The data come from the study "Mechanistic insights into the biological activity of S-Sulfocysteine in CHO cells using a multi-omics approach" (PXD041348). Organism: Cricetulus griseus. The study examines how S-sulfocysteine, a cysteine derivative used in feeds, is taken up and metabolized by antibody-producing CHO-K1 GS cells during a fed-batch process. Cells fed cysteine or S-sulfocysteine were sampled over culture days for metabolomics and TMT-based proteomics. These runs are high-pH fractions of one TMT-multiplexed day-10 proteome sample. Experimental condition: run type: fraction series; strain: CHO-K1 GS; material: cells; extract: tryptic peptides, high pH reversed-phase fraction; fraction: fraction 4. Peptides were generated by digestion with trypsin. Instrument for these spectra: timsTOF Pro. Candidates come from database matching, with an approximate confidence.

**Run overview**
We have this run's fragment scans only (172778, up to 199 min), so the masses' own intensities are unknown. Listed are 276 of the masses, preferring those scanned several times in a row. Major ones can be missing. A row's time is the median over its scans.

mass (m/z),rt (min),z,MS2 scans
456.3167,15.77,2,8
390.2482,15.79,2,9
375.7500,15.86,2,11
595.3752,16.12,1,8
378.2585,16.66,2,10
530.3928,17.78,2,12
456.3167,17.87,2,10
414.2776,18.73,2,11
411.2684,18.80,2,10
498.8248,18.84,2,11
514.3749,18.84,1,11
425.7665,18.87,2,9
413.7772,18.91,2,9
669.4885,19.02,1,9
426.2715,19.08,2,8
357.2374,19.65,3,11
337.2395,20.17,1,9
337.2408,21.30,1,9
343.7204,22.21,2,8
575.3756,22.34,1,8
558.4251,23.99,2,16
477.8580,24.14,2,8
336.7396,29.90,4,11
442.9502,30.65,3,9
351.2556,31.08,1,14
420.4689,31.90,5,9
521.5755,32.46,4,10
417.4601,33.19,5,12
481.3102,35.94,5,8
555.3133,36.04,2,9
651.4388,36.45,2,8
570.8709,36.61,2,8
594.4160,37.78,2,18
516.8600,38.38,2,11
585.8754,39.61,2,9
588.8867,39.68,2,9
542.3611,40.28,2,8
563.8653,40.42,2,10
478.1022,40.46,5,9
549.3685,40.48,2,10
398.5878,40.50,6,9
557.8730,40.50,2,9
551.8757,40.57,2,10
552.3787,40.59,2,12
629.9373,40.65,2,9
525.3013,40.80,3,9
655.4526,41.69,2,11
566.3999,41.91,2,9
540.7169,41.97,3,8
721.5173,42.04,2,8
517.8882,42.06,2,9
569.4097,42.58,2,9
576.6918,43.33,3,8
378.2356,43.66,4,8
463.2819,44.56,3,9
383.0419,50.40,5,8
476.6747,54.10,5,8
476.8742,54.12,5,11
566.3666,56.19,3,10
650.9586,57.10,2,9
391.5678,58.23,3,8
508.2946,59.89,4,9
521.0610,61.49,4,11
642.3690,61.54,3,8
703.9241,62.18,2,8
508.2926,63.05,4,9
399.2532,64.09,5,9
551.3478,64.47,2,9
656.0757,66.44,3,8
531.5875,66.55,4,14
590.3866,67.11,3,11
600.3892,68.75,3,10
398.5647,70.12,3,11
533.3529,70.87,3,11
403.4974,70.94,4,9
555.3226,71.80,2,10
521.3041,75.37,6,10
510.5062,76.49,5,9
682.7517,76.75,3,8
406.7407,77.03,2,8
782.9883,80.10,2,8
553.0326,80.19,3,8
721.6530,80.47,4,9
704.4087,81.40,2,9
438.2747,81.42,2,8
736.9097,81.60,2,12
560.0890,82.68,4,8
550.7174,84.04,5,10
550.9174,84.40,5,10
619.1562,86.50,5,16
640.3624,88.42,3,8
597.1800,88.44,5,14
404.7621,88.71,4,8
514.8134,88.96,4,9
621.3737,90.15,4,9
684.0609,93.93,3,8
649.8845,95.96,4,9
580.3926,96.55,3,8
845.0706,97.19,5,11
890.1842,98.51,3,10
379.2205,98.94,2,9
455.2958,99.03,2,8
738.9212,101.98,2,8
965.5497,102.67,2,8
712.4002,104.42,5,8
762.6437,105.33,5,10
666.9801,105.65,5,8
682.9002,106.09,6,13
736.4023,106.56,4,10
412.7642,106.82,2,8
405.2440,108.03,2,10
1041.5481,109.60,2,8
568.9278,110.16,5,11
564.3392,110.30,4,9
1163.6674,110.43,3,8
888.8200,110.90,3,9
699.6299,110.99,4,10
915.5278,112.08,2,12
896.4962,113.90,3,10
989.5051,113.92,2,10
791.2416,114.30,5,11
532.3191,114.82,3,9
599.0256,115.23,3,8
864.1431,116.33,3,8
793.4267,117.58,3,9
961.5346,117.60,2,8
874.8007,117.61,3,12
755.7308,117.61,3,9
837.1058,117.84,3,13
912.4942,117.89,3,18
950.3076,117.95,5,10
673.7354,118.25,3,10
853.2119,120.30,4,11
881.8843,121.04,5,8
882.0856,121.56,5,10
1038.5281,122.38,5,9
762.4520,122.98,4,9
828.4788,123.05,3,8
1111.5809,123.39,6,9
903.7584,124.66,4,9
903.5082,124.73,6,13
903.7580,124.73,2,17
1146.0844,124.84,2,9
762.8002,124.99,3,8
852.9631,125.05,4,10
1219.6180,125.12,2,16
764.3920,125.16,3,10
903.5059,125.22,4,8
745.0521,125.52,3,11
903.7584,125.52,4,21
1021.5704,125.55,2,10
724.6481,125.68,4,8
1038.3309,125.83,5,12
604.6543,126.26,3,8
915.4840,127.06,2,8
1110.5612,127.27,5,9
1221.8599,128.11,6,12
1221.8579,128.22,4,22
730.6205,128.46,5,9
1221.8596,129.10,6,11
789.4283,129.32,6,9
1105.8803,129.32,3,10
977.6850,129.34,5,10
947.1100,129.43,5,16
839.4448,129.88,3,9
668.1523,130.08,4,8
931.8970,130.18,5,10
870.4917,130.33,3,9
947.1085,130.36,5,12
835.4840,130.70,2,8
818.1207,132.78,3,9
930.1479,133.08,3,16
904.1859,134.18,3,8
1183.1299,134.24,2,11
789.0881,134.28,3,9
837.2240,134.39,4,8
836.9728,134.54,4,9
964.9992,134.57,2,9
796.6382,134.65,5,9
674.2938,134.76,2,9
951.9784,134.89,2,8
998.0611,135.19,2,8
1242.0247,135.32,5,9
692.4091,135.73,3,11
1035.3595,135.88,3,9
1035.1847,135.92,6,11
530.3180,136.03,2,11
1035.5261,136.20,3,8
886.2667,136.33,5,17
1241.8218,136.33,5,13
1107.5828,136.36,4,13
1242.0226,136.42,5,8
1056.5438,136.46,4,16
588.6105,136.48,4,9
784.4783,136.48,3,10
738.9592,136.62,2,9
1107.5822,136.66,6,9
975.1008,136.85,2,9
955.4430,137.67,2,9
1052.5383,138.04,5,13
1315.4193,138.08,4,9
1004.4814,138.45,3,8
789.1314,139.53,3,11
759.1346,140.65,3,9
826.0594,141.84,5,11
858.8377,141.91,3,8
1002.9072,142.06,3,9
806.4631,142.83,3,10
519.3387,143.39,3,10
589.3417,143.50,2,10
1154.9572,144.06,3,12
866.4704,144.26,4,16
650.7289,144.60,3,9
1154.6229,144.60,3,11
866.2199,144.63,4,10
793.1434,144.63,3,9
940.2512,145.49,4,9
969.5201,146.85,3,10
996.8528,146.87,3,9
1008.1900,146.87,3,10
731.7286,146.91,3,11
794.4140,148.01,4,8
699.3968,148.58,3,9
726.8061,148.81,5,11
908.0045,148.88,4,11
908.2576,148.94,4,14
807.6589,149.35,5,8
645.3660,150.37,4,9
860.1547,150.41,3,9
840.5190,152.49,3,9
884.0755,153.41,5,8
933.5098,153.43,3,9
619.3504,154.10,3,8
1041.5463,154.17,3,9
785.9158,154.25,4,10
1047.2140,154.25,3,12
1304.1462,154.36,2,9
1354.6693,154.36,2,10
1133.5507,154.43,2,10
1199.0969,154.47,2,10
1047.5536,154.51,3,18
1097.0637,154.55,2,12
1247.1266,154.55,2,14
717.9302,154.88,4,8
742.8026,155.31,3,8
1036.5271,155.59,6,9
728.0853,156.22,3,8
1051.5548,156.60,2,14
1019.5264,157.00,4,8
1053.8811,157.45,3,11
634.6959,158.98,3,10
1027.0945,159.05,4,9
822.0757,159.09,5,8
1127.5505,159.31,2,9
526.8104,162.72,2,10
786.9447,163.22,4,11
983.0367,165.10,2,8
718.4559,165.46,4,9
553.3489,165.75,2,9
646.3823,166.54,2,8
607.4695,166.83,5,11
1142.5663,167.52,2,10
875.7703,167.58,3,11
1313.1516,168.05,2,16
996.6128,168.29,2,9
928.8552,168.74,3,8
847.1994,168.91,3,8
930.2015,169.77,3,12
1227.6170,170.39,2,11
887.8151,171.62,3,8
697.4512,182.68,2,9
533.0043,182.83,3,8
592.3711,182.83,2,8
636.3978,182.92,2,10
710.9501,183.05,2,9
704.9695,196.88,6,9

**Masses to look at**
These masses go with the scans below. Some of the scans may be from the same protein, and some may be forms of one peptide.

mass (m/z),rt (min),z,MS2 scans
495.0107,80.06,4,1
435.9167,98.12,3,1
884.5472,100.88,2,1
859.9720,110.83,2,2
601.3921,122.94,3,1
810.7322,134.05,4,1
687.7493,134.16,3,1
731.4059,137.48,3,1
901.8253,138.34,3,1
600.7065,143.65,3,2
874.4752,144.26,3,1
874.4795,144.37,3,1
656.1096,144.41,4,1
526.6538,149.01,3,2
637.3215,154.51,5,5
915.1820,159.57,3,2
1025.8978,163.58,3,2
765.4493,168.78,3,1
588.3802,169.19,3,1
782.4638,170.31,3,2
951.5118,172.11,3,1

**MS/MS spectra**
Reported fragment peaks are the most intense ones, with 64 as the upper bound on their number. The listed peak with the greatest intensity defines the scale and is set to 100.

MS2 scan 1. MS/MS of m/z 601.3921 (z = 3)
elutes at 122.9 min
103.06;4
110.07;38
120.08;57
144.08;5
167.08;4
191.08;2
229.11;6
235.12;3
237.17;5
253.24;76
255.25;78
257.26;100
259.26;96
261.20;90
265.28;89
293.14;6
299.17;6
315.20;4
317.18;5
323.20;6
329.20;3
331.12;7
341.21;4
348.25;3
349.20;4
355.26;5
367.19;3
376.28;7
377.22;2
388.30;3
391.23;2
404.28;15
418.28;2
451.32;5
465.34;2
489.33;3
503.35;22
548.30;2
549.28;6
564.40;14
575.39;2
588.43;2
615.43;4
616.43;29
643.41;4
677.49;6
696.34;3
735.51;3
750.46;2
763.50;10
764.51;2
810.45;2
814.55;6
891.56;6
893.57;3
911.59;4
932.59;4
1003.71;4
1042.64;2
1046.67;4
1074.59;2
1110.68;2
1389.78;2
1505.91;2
Matched peaks: 451.32 [y(1)] | 564.40 [y(2)] | 677.49 [y(3)] | 814.55 [y(4)] | 911.59 [y(5)] | 404.28 [b(1)] | 503.35 [b(2)] | 616.43 [b(3)] | 763.50 [b(4)] | 891.56 [b(5)] | 376.28 [a(1)] | 588.43 [a(3)] | 735.51 [a(4)] | 110.07 [immonium H] | 120.08 [immonium F]
Matches:
* (+304.21)-VVIFQPHILK(+304.21) - very strong, 99%
Source protein: Poly [ADP-ribose] polymerase (Parp14, A0A9J7FTT6)

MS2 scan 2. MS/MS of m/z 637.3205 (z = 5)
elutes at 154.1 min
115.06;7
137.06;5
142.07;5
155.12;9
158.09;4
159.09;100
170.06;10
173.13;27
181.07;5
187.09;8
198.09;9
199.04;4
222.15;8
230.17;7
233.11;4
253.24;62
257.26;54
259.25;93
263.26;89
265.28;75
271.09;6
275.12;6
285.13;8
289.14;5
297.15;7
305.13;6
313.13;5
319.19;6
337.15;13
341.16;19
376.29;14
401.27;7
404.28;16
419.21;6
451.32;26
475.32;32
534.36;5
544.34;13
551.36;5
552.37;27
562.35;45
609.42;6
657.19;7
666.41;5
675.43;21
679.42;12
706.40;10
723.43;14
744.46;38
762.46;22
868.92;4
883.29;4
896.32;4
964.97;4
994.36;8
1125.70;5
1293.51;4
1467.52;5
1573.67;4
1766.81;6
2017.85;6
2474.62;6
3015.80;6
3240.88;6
Matched peaks: none
Matches: no peptide assigned

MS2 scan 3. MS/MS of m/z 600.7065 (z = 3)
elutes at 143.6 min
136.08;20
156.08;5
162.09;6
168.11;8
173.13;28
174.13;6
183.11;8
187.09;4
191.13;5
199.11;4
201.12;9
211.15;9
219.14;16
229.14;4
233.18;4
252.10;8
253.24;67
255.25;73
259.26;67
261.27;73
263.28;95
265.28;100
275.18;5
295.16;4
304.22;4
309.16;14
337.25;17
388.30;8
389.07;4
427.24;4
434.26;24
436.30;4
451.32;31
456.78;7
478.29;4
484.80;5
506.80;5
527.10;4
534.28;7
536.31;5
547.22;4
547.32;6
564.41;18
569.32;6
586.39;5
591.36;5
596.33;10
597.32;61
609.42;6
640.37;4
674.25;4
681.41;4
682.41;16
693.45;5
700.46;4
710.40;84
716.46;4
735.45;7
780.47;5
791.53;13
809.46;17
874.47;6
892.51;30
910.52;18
Matched peaks: 451.32 [y(1)] | 564.41 [y(2)] | 791.53 [y(5)] | 434.26 [b(1)] | 597.32 [b(2)] | 710.40 [b(3)] | 809.46 [b(4)] | 910.52 [b(5)] | 892.51 [b(5)-H2O] | 569.32 [a(2)] | 682.41 [a(3)] | 136.08 [immonium Y]
Matches:
* (+304.21)-EYIVTVGGLLK(+304.21) - very strong, 99%
Source protein: Poly [ADP-ribose] polymerase (Parp14, A0A9J7FTT6)

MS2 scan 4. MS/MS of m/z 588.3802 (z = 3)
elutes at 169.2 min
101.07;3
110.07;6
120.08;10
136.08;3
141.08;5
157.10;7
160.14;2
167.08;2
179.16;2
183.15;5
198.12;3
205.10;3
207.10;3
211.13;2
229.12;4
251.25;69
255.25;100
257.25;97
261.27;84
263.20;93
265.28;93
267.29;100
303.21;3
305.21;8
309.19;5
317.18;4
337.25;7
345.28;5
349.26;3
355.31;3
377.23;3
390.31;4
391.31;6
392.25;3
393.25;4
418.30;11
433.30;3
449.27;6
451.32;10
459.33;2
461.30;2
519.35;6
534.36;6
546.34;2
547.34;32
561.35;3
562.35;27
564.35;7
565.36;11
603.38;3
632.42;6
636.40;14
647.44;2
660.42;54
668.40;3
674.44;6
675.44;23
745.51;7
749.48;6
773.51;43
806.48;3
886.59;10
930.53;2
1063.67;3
Matched peaks: 451.32 [y(1)] | 565.36 [y(2)] | 636.40 [y(3)] | 749.48 [y(4)] | 418.30 [b(1)] | 547.34 [b(2)] | 660.42 [b(3)] | 773.51 [b(4)] | 886.59 [b(5)] | 519.35 [a(2)] | 632.42 [a(3)] | 745.51 [a(4)] | 101.07 [immonium Q]
Matches:
* (+304.21)-LELLLQIANK(+304.21) - very strong, 99%
Source protein: Actin cross-linking family 7 (Macf1, A0A9J7GP70)

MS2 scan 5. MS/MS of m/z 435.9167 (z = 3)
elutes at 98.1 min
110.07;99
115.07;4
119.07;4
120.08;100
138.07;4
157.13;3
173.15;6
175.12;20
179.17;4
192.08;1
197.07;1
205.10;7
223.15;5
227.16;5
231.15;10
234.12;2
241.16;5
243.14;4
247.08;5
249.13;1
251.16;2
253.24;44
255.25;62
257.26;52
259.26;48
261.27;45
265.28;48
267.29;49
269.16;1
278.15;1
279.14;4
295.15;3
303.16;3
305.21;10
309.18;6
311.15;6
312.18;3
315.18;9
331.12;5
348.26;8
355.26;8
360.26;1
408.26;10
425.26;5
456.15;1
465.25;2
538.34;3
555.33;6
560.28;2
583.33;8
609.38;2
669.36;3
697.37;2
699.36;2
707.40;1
Matched peaks: 312.18 [y(2)] | 425.26 [y(3)] | 538.34 [y(4)] | 609.38 [y(5)] | 583.33 [b(2)] | 697.37 [b(3)] | 295.15 [y(2)-NH3] | 408.26 [a(1)] | 555.33 [a(2)] | 669.36 [a(3)] | 110.07 [immonium H] | 120.08 [immonium F] | 305.21 [intact tag]
Matches:
* (+304.21)-MFNALIHR - weak, 55%
Source protein: Actin cross-linking family 7 (Macf1, A0A9J7GP70), if the peptide is right

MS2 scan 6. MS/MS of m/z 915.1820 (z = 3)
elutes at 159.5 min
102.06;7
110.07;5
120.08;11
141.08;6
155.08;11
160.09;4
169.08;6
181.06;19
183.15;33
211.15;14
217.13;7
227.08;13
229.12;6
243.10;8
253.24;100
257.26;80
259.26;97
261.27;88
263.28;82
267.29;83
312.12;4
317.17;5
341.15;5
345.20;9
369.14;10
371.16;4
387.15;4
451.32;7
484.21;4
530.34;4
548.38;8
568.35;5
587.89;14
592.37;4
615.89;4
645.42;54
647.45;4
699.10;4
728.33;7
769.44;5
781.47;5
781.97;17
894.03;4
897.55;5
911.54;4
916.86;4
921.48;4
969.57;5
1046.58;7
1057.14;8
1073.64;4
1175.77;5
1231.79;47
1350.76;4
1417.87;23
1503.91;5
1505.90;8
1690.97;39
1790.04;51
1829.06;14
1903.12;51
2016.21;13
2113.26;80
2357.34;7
Matched peaks: 451.32 [y(1)] | 548.38 [y(2)] | 645.42 [y(3)] | 587.89 [y(5)++] | 1231.79 [y(6)] | 1417.87 [y(7)] | 781.47 [y(9)++] | 1690.97 [y(10)] | 1790.04 [y(11)] | 1903.12 [y(12)] | 2016.21 [y(13)] | 2113.26 [y(14)] | 1057.14 [y(14)++] | 243.10 [b(2)] | 387.15 [b(4)] | 484.21 [b(5)] | 728.33 [b(7)] | 369.14 [b(4)-H2O] | 371.16 [int. ESGP] | 568.35 [int. PFPLL] | 120.08 [immonium F]
Matches:
* (+42.01)-AESGPFPLLVEGSWGPK(+304.21)PPK(+304.21) - very strong, 99%
Source protein: Poly [ADP-ribose] polymerase (Parp14, A0A9J7FTT6)

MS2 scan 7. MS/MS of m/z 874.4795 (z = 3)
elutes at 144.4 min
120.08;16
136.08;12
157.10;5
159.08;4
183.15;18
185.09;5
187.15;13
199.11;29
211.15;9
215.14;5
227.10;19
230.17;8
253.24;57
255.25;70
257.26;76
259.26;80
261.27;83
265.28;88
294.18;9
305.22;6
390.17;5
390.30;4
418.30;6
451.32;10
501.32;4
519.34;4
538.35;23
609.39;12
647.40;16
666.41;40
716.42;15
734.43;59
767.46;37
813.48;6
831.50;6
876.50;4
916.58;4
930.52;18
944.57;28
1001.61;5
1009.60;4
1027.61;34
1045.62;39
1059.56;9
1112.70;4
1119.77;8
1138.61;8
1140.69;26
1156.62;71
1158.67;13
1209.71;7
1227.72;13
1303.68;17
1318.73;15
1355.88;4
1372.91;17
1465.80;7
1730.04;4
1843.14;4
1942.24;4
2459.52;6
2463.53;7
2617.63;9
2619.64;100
Matched peaks: 451.32 [y(1)] | 538.35 [y(2)] | 609.39 [y(3)] | 666.41 [y(4)] | 767.46 [y(5)] | 930.52 [y(6)] | 1059.56 [y(7)] | 1156.62 [y(8)] | 1303.68 [y(9)] | 418.30 [b(1)] | 519.34 [b(2)] | 647.40 [b(3)] | 734.43 [b(4)] | 831.50 [b(5)] | 944.57 [b(6)] | 1045.62 [b(7)] | 1318.73 [b(9)] | 1465.80 [b(10)] | 1138.61 [y(8)-H2O] | 716.42 [b(4)-H2O] | 813.48 [b(5)-H2O] | 1027.61 [b(7)-H2O] | 1140.69 [b(8)-H2O] | 390.30 [a(1)] | 916.58 [a(6)] | 390.17 [int. PEY] | 120.08 [immonium F] | 136.08 [immonium Y] | 305.22 [intact tag]
Matches:
* (+304.21)-ITQSPLTIC(+57.02)FPEYTGASK(+304.21) - very strong, 99%
Source protein: Guanine nucleotide-binding protein G(i) subunit alpha-2 (GNAI2, Q3HR13)
Probably mixed in: (+304.21)-VAIVK(+304.21)PGVPMEIVLNK(+304.21) [z=3] - 1119.77 [b(5)] | 1372.91 [b(8)] | 1730.04 [b(11)] | 1843.14 [b(12)]

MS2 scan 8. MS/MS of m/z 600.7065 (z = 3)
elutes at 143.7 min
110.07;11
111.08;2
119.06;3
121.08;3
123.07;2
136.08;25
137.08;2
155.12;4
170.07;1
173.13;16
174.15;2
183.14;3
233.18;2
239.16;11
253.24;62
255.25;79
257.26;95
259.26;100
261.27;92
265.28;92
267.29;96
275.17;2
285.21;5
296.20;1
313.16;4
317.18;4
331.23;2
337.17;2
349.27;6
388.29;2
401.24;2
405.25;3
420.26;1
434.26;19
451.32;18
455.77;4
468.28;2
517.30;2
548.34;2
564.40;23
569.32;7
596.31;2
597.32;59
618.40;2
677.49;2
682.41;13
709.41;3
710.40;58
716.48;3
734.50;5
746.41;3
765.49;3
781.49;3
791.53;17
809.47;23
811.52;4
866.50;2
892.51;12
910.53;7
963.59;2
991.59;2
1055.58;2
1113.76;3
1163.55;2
The same precursor as scan 3 and at about the same time. The peaks in common include that scan's b(1), b(2), b(3), b(4), b(5), y(1), y(2) and y(5).
Matched peaks: 451.32 [y(1)] | 564.40 [y(2)] | 677.49 [y(3)] | 734.50 [y(4)] | 791.53 [y(5)] | 434.26 [b(1)] | 597.32 [b(2)] | 710.40 [b(3)] | 809.47 [b(4)] | 910.53 [b(5)] | 892.51 [b(5)-H2O] | 991.59 [b(6)-H2O] | 569.32 [a(2)] | 682.41 [a(3)]
Matches:
* (+304.21)-EYIVTVGGLLK(+304.21) - very strong, 99%
Source protein: Poly [ADP-ribose] polymerase (Parp14, A0A9J7FTT6)

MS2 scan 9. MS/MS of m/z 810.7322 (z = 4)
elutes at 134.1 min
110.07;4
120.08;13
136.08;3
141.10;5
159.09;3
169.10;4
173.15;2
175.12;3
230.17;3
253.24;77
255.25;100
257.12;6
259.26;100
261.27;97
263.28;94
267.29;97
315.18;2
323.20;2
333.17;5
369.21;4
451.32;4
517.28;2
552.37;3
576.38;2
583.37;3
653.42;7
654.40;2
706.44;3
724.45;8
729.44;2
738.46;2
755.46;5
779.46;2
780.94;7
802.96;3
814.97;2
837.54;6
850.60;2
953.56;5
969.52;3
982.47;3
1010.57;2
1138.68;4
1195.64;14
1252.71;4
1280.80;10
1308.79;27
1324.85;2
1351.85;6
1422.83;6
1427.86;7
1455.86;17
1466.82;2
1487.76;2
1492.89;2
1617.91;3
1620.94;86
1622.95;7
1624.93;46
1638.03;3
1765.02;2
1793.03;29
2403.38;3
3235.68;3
Matched peaks: 451.32 [y(1)] | 552.37 [y(2)] | 653.42 [y(3)] | 724.45 [y(4)] | 837.54 [y(5)] | 1195.64 [y(20)++] | 850.60 [b(2)] | 583.37 [b(5)++] | 1351.85 [b(7)] | 755.46 [b(9)++] | 1624.93 [b(10)] | 1793.03 [b(12)] | 953.56 [b(13)++] | 2403.38 [b(17)] | 706.44 [y(4)-H2O] | 1492.89 [b(9)-NH3] | 1765.02 [a(12)]
Matches:
* (+304.21)-K(+304.21)LLSDSVASDPAILQQQLATTK(+304.21) - strong, 90%
Source protein: Actin cross-linking family 7 (Macf1, A0A9J7GP70)

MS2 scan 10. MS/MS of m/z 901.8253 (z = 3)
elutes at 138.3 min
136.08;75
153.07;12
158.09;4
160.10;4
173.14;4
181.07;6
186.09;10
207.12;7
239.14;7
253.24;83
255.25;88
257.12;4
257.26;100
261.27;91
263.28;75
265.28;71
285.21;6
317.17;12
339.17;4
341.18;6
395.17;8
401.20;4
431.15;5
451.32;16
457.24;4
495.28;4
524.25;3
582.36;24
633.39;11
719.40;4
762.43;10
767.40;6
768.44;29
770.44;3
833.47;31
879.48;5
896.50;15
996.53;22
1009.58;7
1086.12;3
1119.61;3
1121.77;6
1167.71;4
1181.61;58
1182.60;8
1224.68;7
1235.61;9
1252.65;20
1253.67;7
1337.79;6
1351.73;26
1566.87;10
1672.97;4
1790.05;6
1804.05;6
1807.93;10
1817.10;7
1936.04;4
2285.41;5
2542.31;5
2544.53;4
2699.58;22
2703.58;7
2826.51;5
Matched peaks: 451.32 [y(1)] | 582.36 [y(2)] | 768.44 [y(3)] | 896.50 [y(4)] | 1009.58 [y(5)] | 1224.68 [y(7)] | 633.39 [b(3)] | 762.43 [b(4)] | 833.47 [b(5)] | 996.53 [b(6)] | 1181.61 [b(8)] | 1252.65 [b(9)] | 1351.73 [b(10)] | 1807.93 [b(14)] | 879.48 [y(4)-NH3] | 1235.61 [b(9)-NH3] | 257.12 [int. NAA] | 401.20 [int. TVEA] | 457.24 [int. QSQL] | 136.08 [immonium Y]
Matches:
* (+304.21)-QTVEAYNAAVQSQLQWMK(+304.21) - strong, 90%
Source protein: Actin cross-linking family 7 (Macf1, A0A9J7GP70)

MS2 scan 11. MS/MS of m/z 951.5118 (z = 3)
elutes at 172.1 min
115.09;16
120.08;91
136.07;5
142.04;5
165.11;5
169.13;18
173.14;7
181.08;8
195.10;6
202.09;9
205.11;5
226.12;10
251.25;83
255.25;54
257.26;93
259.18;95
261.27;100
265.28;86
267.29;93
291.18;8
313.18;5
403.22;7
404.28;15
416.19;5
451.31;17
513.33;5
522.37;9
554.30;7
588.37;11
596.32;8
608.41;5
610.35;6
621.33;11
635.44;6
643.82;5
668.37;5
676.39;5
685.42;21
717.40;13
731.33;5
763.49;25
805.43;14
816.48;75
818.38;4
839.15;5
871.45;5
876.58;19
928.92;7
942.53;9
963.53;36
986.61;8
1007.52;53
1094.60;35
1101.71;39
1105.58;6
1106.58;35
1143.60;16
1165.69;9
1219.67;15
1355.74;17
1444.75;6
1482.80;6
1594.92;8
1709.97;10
Matched peaks: 451.31 [y(1)] | 685.42 [y(3)] | 942.53 [y(5)] | 1143.60 [y(7)] | 404.28 [b(1)] | 588.37 [b(3)] | 717.40 [b(4)] | 816.48 [b(5)] | 963.53 [b(6)] | 1094.60 [b(7)] | 1482.80 [b(10)] | 871.45 [y(12)-NH3++] | 120.08 [immonium F]
Matches:
* (+304.21)-VPSEVFMFLQQVNSQEFSK(+304.21) - very strong, 99%
Source protein: Poly [ADP-ribose] polymerase (Parp14, A0A9J7FTT6)

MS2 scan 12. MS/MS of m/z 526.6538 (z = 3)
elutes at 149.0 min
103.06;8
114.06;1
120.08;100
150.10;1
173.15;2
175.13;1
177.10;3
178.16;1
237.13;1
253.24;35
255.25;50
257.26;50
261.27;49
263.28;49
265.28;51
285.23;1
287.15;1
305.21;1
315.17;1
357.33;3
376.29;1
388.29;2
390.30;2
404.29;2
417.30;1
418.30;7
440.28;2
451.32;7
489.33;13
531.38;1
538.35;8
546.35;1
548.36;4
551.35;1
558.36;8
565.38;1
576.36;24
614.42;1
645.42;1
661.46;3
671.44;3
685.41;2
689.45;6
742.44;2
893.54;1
Matched peaks: 451.32 [y(1)] | 538.35 [y(2)] | 685.41 [y(3)] | 742.44 [y(4)] | 418.30 [b(1)] | 489.33 [b(2)] | 576.36 [b(3)] | 689.45 [b(4)] | 893.54 [b(6)] | 558.36 [b(3)-H2O] | 671.44 [b(4)-H2O] | 390.30 [a(1)] | 661.46 [a(4)] | 120.08 [immonium F]
Matches:
* (+304.21)-IASIFGFSK(+304.21) - very strong, 99%
Source protein: Poly [ADP-ribose] polymerase (Parp14, A0A9J7FTT6)

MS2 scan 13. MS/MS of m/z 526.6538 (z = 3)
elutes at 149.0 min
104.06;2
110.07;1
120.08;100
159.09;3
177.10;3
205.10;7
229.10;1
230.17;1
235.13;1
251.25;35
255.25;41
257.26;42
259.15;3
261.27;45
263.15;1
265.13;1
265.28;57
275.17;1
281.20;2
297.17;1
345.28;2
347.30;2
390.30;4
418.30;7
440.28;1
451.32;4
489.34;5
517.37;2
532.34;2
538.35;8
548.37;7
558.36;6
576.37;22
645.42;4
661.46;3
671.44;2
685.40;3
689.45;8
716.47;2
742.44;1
The same precursor as scan 12 and at about the same time. The peaks in common include that scan's b(1), b(2), b(3), b(4), y(1), y(2) and y(4).
Matched peaks: 451.32 [y(1)] | 538.35 [y(2)] | 742.44 [y(4)] | 418.30 [b(1)] | 489.34 [b(2)] | 576.37 [b(3)] | 689.45 [b(4)] | 558.36 [b(3)-H2O] | 671.44 [b(4)-H2O] | 390.30 [a(1)] | 548.37 [a(3)] | 661.46 [a(4)] | 120.08 [immonium F]
Matches:
* (+304.21)-IASIFGFSK(+304.21) - very strong, 99%
Source protein: Poly [ADP-ribose] polymerase (Parp14, A0A9J7FTT6)

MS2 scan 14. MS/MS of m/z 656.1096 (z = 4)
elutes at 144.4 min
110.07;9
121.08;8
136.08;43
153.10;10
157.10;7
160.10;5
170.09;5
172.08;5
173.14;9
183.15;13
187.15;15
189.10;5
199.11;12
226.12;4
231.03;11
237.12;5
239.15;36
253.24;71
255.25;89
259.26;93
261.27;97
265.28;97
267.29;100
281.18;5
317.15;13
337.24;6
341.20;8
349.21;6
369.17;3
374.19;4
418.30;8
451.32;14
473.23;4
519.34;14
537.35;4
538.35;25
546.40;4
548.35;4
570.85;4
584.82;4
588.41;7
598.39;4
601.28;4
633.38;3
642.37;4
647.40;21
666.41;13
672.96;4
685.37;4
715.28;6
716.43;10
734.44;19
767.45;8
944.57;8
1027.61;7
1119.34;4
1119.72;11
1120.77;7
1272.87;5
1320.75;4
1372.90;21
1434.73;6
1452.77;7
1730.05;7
Same neutral mass as scan 7, in a different charge state and at about the same time. The peaks in common include that scan's b(2), b(3), b(4), b(6), y(1), y(2), y(4) and y(5).
Matched peaks: 451.32 [y(1)] | 538.35 [y(2)] | 666.41 [y(4)] | 767.45 [y(5)] | 418.30 [b(1)] | 519.34 [b(2)] | 647.40 [b(3)] | 734.44 [b(4)] | 944.57 [b(6)] | 716.43 [b(4)-H2O] | 1027.61 [b(7)-H2O] | 136.08 [immonium Y]
Matches:
* (+304.21)-ITQSPLTIC(+57.02)FPEYTGASK(+304.21) - very strong, 99%
Source protein: Guanine nucleotide-binding protein G(i) subunit alpha-2 (GNAI2, Q3HR13)

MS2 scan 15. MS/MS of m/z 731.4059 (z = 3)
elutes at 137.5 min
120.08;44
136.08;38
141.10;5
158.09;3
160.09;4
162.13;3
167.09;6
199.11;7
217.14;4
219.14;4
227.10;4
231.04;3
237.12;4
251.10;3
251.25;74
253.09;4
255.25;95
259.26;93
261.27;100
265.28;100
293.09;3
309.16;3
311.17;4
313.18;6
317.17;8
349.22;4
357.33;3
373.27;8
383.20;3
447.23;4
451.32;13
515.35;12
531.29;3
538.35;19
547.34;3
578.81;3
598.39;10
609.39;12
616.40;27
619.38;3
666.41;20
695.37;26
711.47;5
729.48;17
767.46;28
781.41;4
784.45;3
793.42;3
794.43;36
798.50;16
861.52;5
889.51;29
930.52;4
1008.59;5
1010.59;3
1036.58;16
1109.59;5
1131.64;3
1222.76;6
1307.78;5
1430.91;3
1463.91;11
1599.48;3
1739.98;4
Relative to scan 14, the neutral mass is about 429.21 Da lighter. Shared peaks include that scan's y(1), y(2), y(4) and y(5). Shifted by that mass: that scan's b(6) to 515.35 (b(2) here).
Matched peaks: 451.32 [y(1)] | 538.35 [y(2)] | 609.39 [y(3)] | 666.41 [y(4)] | 767.46 [y(5)] | 930.52 [y(6)] | 578.81 [y(8)++] | 515.35 [b(2)] | 616.40 [b(3)] | 729.48 [b(4)] | 889.51 [b(5)] | 1036.58 [b(6)] | 598.39 [b(3)-H2O] | 711.47 [b(4)-H2O] | 861.52 [a(5)] | 120.08 [immonium F] | 136.08 [immonium Y]
Matches:
* (+304.21)-PLTIC(+57.02)FPEYTGASK(+304.21) - very strong, 99%
Source protein: Guanine nucleotide-binding protein G(i) subunit alpha-2 (GNAI2, Q3HR13)

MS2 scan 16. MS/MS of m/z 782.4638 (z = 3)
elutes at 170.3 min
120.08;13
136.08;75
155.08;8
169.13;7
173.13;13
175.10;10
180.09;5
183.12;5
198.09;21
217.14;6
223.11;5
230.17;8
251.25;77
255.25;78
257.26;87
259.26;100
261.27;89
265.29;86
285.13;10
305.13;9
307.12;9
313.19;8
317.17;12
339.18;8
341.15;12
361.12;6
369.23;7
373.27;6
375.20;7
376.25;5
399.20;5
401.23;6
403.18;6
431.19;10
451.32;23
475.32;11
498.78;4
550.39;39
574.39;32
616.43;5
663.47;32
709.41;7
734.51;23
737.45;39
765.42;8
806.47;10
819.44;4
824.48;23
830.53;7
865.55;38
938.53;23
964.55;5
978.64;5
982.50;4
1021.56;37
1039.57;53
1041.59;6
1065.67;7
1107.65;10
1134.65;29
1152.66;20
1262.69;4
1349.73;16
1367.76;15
Matched peaks: 451.32 [y(1)] | 550.39 [y(2)] | 663.47 [y(3)] | 734.51 [y(4)] | 865.55 [y(5)] | 978.64 [y(6)] | 1065.67 [y(7)] | 376.25 [b(1)] | 475.32 [b(2)] | 574.39 [b(3)] | 737.45 [b(4)] | 824.48 [b(5)] | 938.53 [b(6)] | 1039.57 [b(7)] | 1152.66 [b(8)] | 1367.76 [b(10)] | 806.47 [b(5)-H2O] | 1021.56 [b(7)-H2O] | 1134.65 [b(8)-H2O] | 1262.69 [b(9)-H2O] | 1349.73 [b(10)-H2O] | 136.08 [immonium Y]
Matches:
* (+304.21)-AVVYSNTIQSIMAIVK(+304.21) - very strong, 99%
Source protein: Guanine nucleotide-binding protein G(i) subunit alpha-2 (GNAI2, Q3HR13)

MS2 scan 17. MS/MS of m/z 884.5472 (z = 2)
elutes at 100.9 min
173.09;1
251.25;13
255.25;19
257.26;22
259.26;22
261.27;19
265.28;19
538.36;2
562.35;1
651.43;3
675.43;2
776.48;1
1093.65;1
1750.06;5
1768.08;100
Matched peaks: 651.43 [y(3)] | 1093.65 [y(8)] | 562.35 [b(3)] | 675.43 [b(4)] | 776.48 [b(5)] | 1768.08 [prec]
Matches:
* (+304.21)-GTVLTGNAVISK(+304.21) - strong, 90%
Source protein: Poly [ADP-ribose] polymerase (Parp14, A0A9J7FTT6)

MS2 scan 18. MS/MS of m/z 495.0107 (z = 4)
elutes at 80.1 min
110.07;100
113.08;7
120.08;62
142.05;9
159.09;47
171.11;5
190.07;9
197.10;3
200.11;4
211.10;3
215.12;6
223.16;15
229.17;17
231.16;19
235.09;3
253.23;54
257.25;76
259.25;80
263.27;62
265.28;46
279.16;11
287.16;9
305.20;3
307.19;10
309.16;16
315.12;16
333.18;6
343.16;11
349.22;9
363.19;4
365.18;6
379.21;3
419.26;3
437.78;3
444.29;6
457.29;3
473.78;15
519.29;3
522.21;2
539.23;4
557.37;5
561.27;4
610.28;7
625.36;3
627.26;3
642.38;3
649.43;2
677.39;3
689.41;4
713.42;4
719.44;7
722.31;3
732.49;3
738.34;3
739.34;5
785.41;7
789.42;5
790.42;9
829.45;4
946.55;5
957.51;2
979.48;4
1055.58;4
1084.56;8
Matched peaks: 379.21 [y(3)] | 539.23 [y(4)] | 610.28 [y(5)] | 738.34 [y(6)] | 231.16 [b(1)++] | 946.55 [b(5)] | 473.78 [b(5)++] | 557.37 [b(2)-NH3] | 732.49 [a(3)] | 110.07 [immonium H] | 120.08 [immonium F] | 159.09 [immonium W]
Matches:
* (+304.21)-RLWADHGVQAC(+57.02)FGR - strong, 90%
Source protein: Guanine nucleotide-binding protein G(i) subunit alpha-2 (GNAI2, Q3HR13)

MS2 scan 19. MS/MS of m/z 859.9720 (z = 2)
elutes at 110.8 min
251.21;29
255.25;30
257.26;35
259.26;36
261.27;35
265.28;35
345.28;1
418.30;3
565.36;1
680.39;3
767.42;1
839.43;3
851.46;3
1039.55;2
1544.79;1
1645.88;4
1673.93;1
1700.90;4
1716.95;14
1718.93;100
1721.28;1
Matched peaks: 839.43 [y(4)] | 1039.55 [y(6)] | 418.30 [b(1)] | 680.39 [b(3)] | 767.42 [b(4)] | 851.46 [prec-NH3++] | 1718.93 [prec]
Matches:
* (+304.21)-LFDSIC(+57.02)NNK(+304.21) - strong, 90%
Source protein: Guanine nucleotide-binding protein G(i) subunit alpha-2 (GNAI2, Q3HR13)

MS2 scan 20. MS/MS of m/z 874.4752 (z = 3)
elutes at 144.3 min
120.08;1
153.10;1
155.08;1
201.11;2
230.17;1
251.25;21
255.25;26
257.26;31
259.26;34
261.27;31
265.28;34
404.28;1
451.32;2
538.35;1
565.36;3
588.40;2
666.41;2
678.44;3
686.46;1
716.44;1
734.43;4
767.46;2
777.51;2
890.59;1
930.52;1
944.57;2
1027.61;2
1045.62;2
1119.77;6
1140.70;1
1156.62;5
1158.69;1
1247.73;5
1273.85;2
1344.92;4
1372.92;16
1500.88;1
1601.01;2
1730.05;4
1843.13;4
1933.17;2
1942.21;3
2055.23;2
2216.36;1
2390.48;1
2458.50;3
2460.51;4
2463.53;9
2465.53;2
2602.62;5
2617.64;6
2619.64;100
The same neutral mass as scan 14, at another charge and at about the same time. Recurring here: scan 14's b(4), b(6), y(1), y(2), y(4) and y(5).
Matched peaks: 451.32 [y(1)] | 538.35 [y(2)] | 666.41 [y(4)] | 767.46 [y(5)] | 930.52 [y(6)] | 1156.62 [y(8)] | 734.43 [b(4)] | 944.57 [b(6)] | 1045.62 [b(7)] | 1027.61 [b(7)-H2O] | 1140.70 [b(8)-H2O] | 120.08 [immonium F]
Matches:
* (+304.21)-ITQSPLTIC(+57.02)FPEYTGASK(+304.21) - strong, 90%
Source protein: Guanine nucleotide-binding protein G(i) subunit alpha-2 (GNAI2, Q3HR13)
Probably mixed in: (+304.21)-VAIVK(+304.21)PGVPMEIVLNK(+304.21) [z=3] - 565.36 [y(2)] | 588.40 [b(3)] | 678.44 [y(3)] | 777.51 [y(4)] | 890.59 [y(5)] | 1119.77 [b(5)] | 1247.73 [y(8)] | 1273.85 [b(7)] | 1372.92 [b(8)] | 1500.88 [y(11)] | 1601.01 [b(10)] | 1730.05 [b(11)] | 1843.13 [b(12)] | 1933.17 [y(12)] | 1942.21 [b(13)] | 2216.36 [y(15)]

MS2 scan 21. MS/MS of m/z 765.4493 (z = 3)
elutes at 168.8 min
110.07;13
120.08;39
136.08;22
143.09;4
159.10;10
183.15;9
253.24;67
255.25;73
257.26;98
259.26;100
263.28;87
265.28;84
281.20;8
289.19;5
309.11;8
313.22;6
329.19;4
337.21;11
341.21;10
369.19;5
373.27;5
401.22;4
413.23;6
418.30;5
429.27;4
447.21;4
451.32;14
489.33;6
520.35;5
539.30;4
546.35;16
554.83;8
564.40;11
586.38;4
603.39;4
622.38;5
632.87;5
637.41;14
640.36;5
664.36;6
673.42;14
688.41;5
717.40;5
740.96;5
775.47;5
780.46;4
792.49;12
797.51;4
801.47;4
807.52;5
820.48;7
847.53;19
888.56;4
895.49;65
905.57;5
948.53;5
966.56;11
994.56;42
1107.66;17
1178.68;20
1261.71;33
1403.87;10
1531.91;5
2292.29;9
Matched peaks: 451.32 [y(1)] | 637.41 [y(2)] | 847.53 [y(4)] | 418.30 [b(1)] | 586.38 [b(3)] | 673.42 [b(4)] | 820.48 [b(5)] | 948.53 [b(6)] | 792.49 [a(5)] | 120.08 [immonium F]
Matches:
* (+304.21)-LPASFQESLGLPLWK(+304.21) - strong, 90%
Source protein: Poly [ADP-ribose] polymerase (Parp14, A0A9J7FTT6)

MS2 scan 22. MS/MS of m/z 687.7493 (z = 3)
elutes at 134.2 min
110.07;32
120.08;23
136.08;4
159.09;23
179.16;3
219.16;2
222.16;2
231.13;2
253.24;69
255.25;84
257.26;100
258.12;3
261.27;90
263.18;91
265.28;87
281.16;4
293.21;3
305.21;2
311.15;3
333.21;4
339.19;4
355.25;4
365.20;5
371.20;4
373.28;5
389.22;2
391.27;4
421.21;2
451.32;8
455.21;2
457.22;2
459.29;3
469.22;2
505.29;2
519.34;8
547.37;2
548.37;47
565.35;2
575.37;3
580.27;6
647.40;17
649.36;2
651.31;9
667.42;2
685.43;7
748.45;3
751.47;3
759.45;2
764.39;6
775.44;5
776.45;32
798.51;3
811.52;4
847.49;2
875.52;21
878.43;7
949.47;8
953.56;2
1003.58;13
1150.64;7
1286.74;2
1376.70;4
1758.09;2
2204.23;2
Matched peaks: 451.32 [y(1)] | 548.37 [y(2)] | 685.43 [y(3)] | 798.51 [y(4)] | 519.34 [b(2)] | 647.40 [b(3)] | 776.45 [b(4)] | 875.52 [b(5)] | 1003.58 [b(6)] | 1150.64 [b(7)] | 667.42 [y(3)-H2O] | 748.45 [a(4)] | 110.07 [immonium H] | 120.08 [immonium F] | 305.21 [intact tag]
Matches:
* (+304.21)-TLQEVQFLLHPK(+304.21) - very strong, 99%
Source protein: Poly [ADP-ribose] polymerase (Parp14, A0A9J7FTT6)

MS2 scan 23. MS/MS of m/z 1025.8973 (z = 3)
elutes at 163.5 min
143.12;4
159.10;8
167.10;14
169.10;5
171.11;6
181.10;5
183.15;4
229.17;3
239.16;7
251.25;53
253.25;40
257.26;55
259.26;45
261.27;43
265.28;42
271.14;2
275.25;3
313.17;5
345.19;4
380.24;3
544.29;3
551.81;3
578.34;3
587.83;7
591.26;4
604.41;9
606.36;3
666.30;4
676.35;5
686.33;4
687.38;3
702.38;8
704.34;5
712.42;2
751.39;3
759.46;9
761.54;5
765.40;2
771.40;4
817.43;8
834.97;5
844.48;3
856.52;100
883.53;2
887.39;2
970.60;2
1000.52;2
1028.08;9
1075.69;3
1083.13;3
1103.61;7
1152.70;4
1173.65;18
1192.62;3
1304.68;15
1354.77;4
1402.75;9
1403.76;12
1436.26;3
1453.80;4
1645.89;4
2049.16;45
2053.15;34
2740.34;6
Matched peaks: 759.46 [y(4)] | 380.24 [y(4)++] | 856.52 [y(5)] | 604.41 [b(3)] | 1173.65 [b(9)] | 1304.68 [b(10)] | 1403.76 [b(11)] | 591.26 [int. PSVC(+57.02)F] | 704.34 [int. PSVC(+57.02)FL]
Matches:
* (+304.21)-VISPTGNEAMVPSVC(+57.02)FLIPPPNK(+304.21) - strong, 90%
Source protein: Actin cross-linking family 7 (Macf1, A0A9J7GP70)

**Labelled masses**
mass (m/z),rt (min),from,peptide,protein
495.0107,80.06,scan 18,(+304.21)-RLWADHGVQAC(+57.02)FGR,GNAI2
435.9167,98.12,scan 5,(+304.21)-MFNALIHR (uncertain),"Macf1, if the peptide is right"
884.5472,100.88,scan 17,(+304.21)-GTVLTGNAVISK(+304.21),Parp14
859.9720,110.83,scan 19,(+304.21)-LFDSIC(+57.02)NNK(+304.21),GNAI2
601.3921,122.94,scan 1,(+304.21)-VVIFQPHILK(+304.21),Parp14
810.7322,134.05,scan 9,(+304.21)-K(+304.21)LLSDSVASDPAILQQQLATTK(+304.21),Macf1
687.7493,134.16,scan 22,(+304.21)-TLQEVQFLLHPK(+304.21),Parp14
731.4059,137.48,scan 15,(+304.21)-PLTIC(+57.02)FPEYTGASK(+304.21),GNAI2
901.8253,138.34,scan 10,(+304.21)-QTVEAYNAAVQSQLQWMK(+304.21),Macf1
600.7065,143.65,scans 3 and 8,(+304.21)-EYIVTVGGLLK(+304.21),Parp14
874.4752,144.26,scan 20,(+304.21)-ITQSPLTIC(+57.02)FPEYTGASK(+304.21),GNAI2
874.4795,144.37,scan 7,(+304.21)-ITQSPLTIC(+57.02)FPEYTGASK(+304.21),GNAI2
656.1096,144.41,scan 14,(+304.21)-ITQSPLTIC(+57.02)FPEYTGASK(+304.21),GNAI2
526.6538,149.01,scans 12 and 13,(+304.21)-IASIFGFSK(+304.21),Parp14
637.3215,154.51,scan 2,unlabelled,-
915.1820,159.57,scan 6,(+42.01)-AESGPFPLLVEGSWGPK(+304.21)PPK(+304.21),Parp14
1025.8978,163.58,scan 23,(+304.21)-VISPTGNEAMVPSVC(+57.02)FLIPPPNK(+304.21),Macf1
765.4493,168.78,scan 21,(+304.21)-LPASFQESLGLPLWK(+304.21),Parp14
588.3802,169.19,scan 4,(+304.21)-LELLLQIANK(+304.21),Macf1
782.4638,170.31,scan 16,(+304.21)-AVVYSNTIQSIMAIVK(+304.21),GNAI2
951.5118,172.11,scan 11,(+304.21)-VPSEVFMFLQQVNSQEFSK(+304.21),Parp14

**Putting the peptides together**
- Scans 1, 3, 6, 8, 11, 12, 13, 17, 21 and 22: 8 peptides of Poly [ADP-ribose] polymerase (Parp14, A0A9J7FTT6). These scans cover residues 2-21, 308-322, 525-543, 843-854, 1151-1162, 1270-1280, 1354-1363 and 1387-1395 of its 1787 residues.
- Scans 4, 9, 10 and 23: 4 peptides of Actin cross-linking family 7 (Macf1, A0A9J7GP70). These scans cover residues 426-435, 755-772, 905-927 and 3984-4005 of its 7463 residues. Scan 5 may belong here too.
- Scans 7, 14, 15, 16, 18, 19 and 20: 5 peptides of Guanine nucleotide-binding protein G(i) subunit alpha-2 (GNAI2, Q3HR13). These scans cover residues 71-86, 130-143, 250-258 and 279-296 of its 355 residues.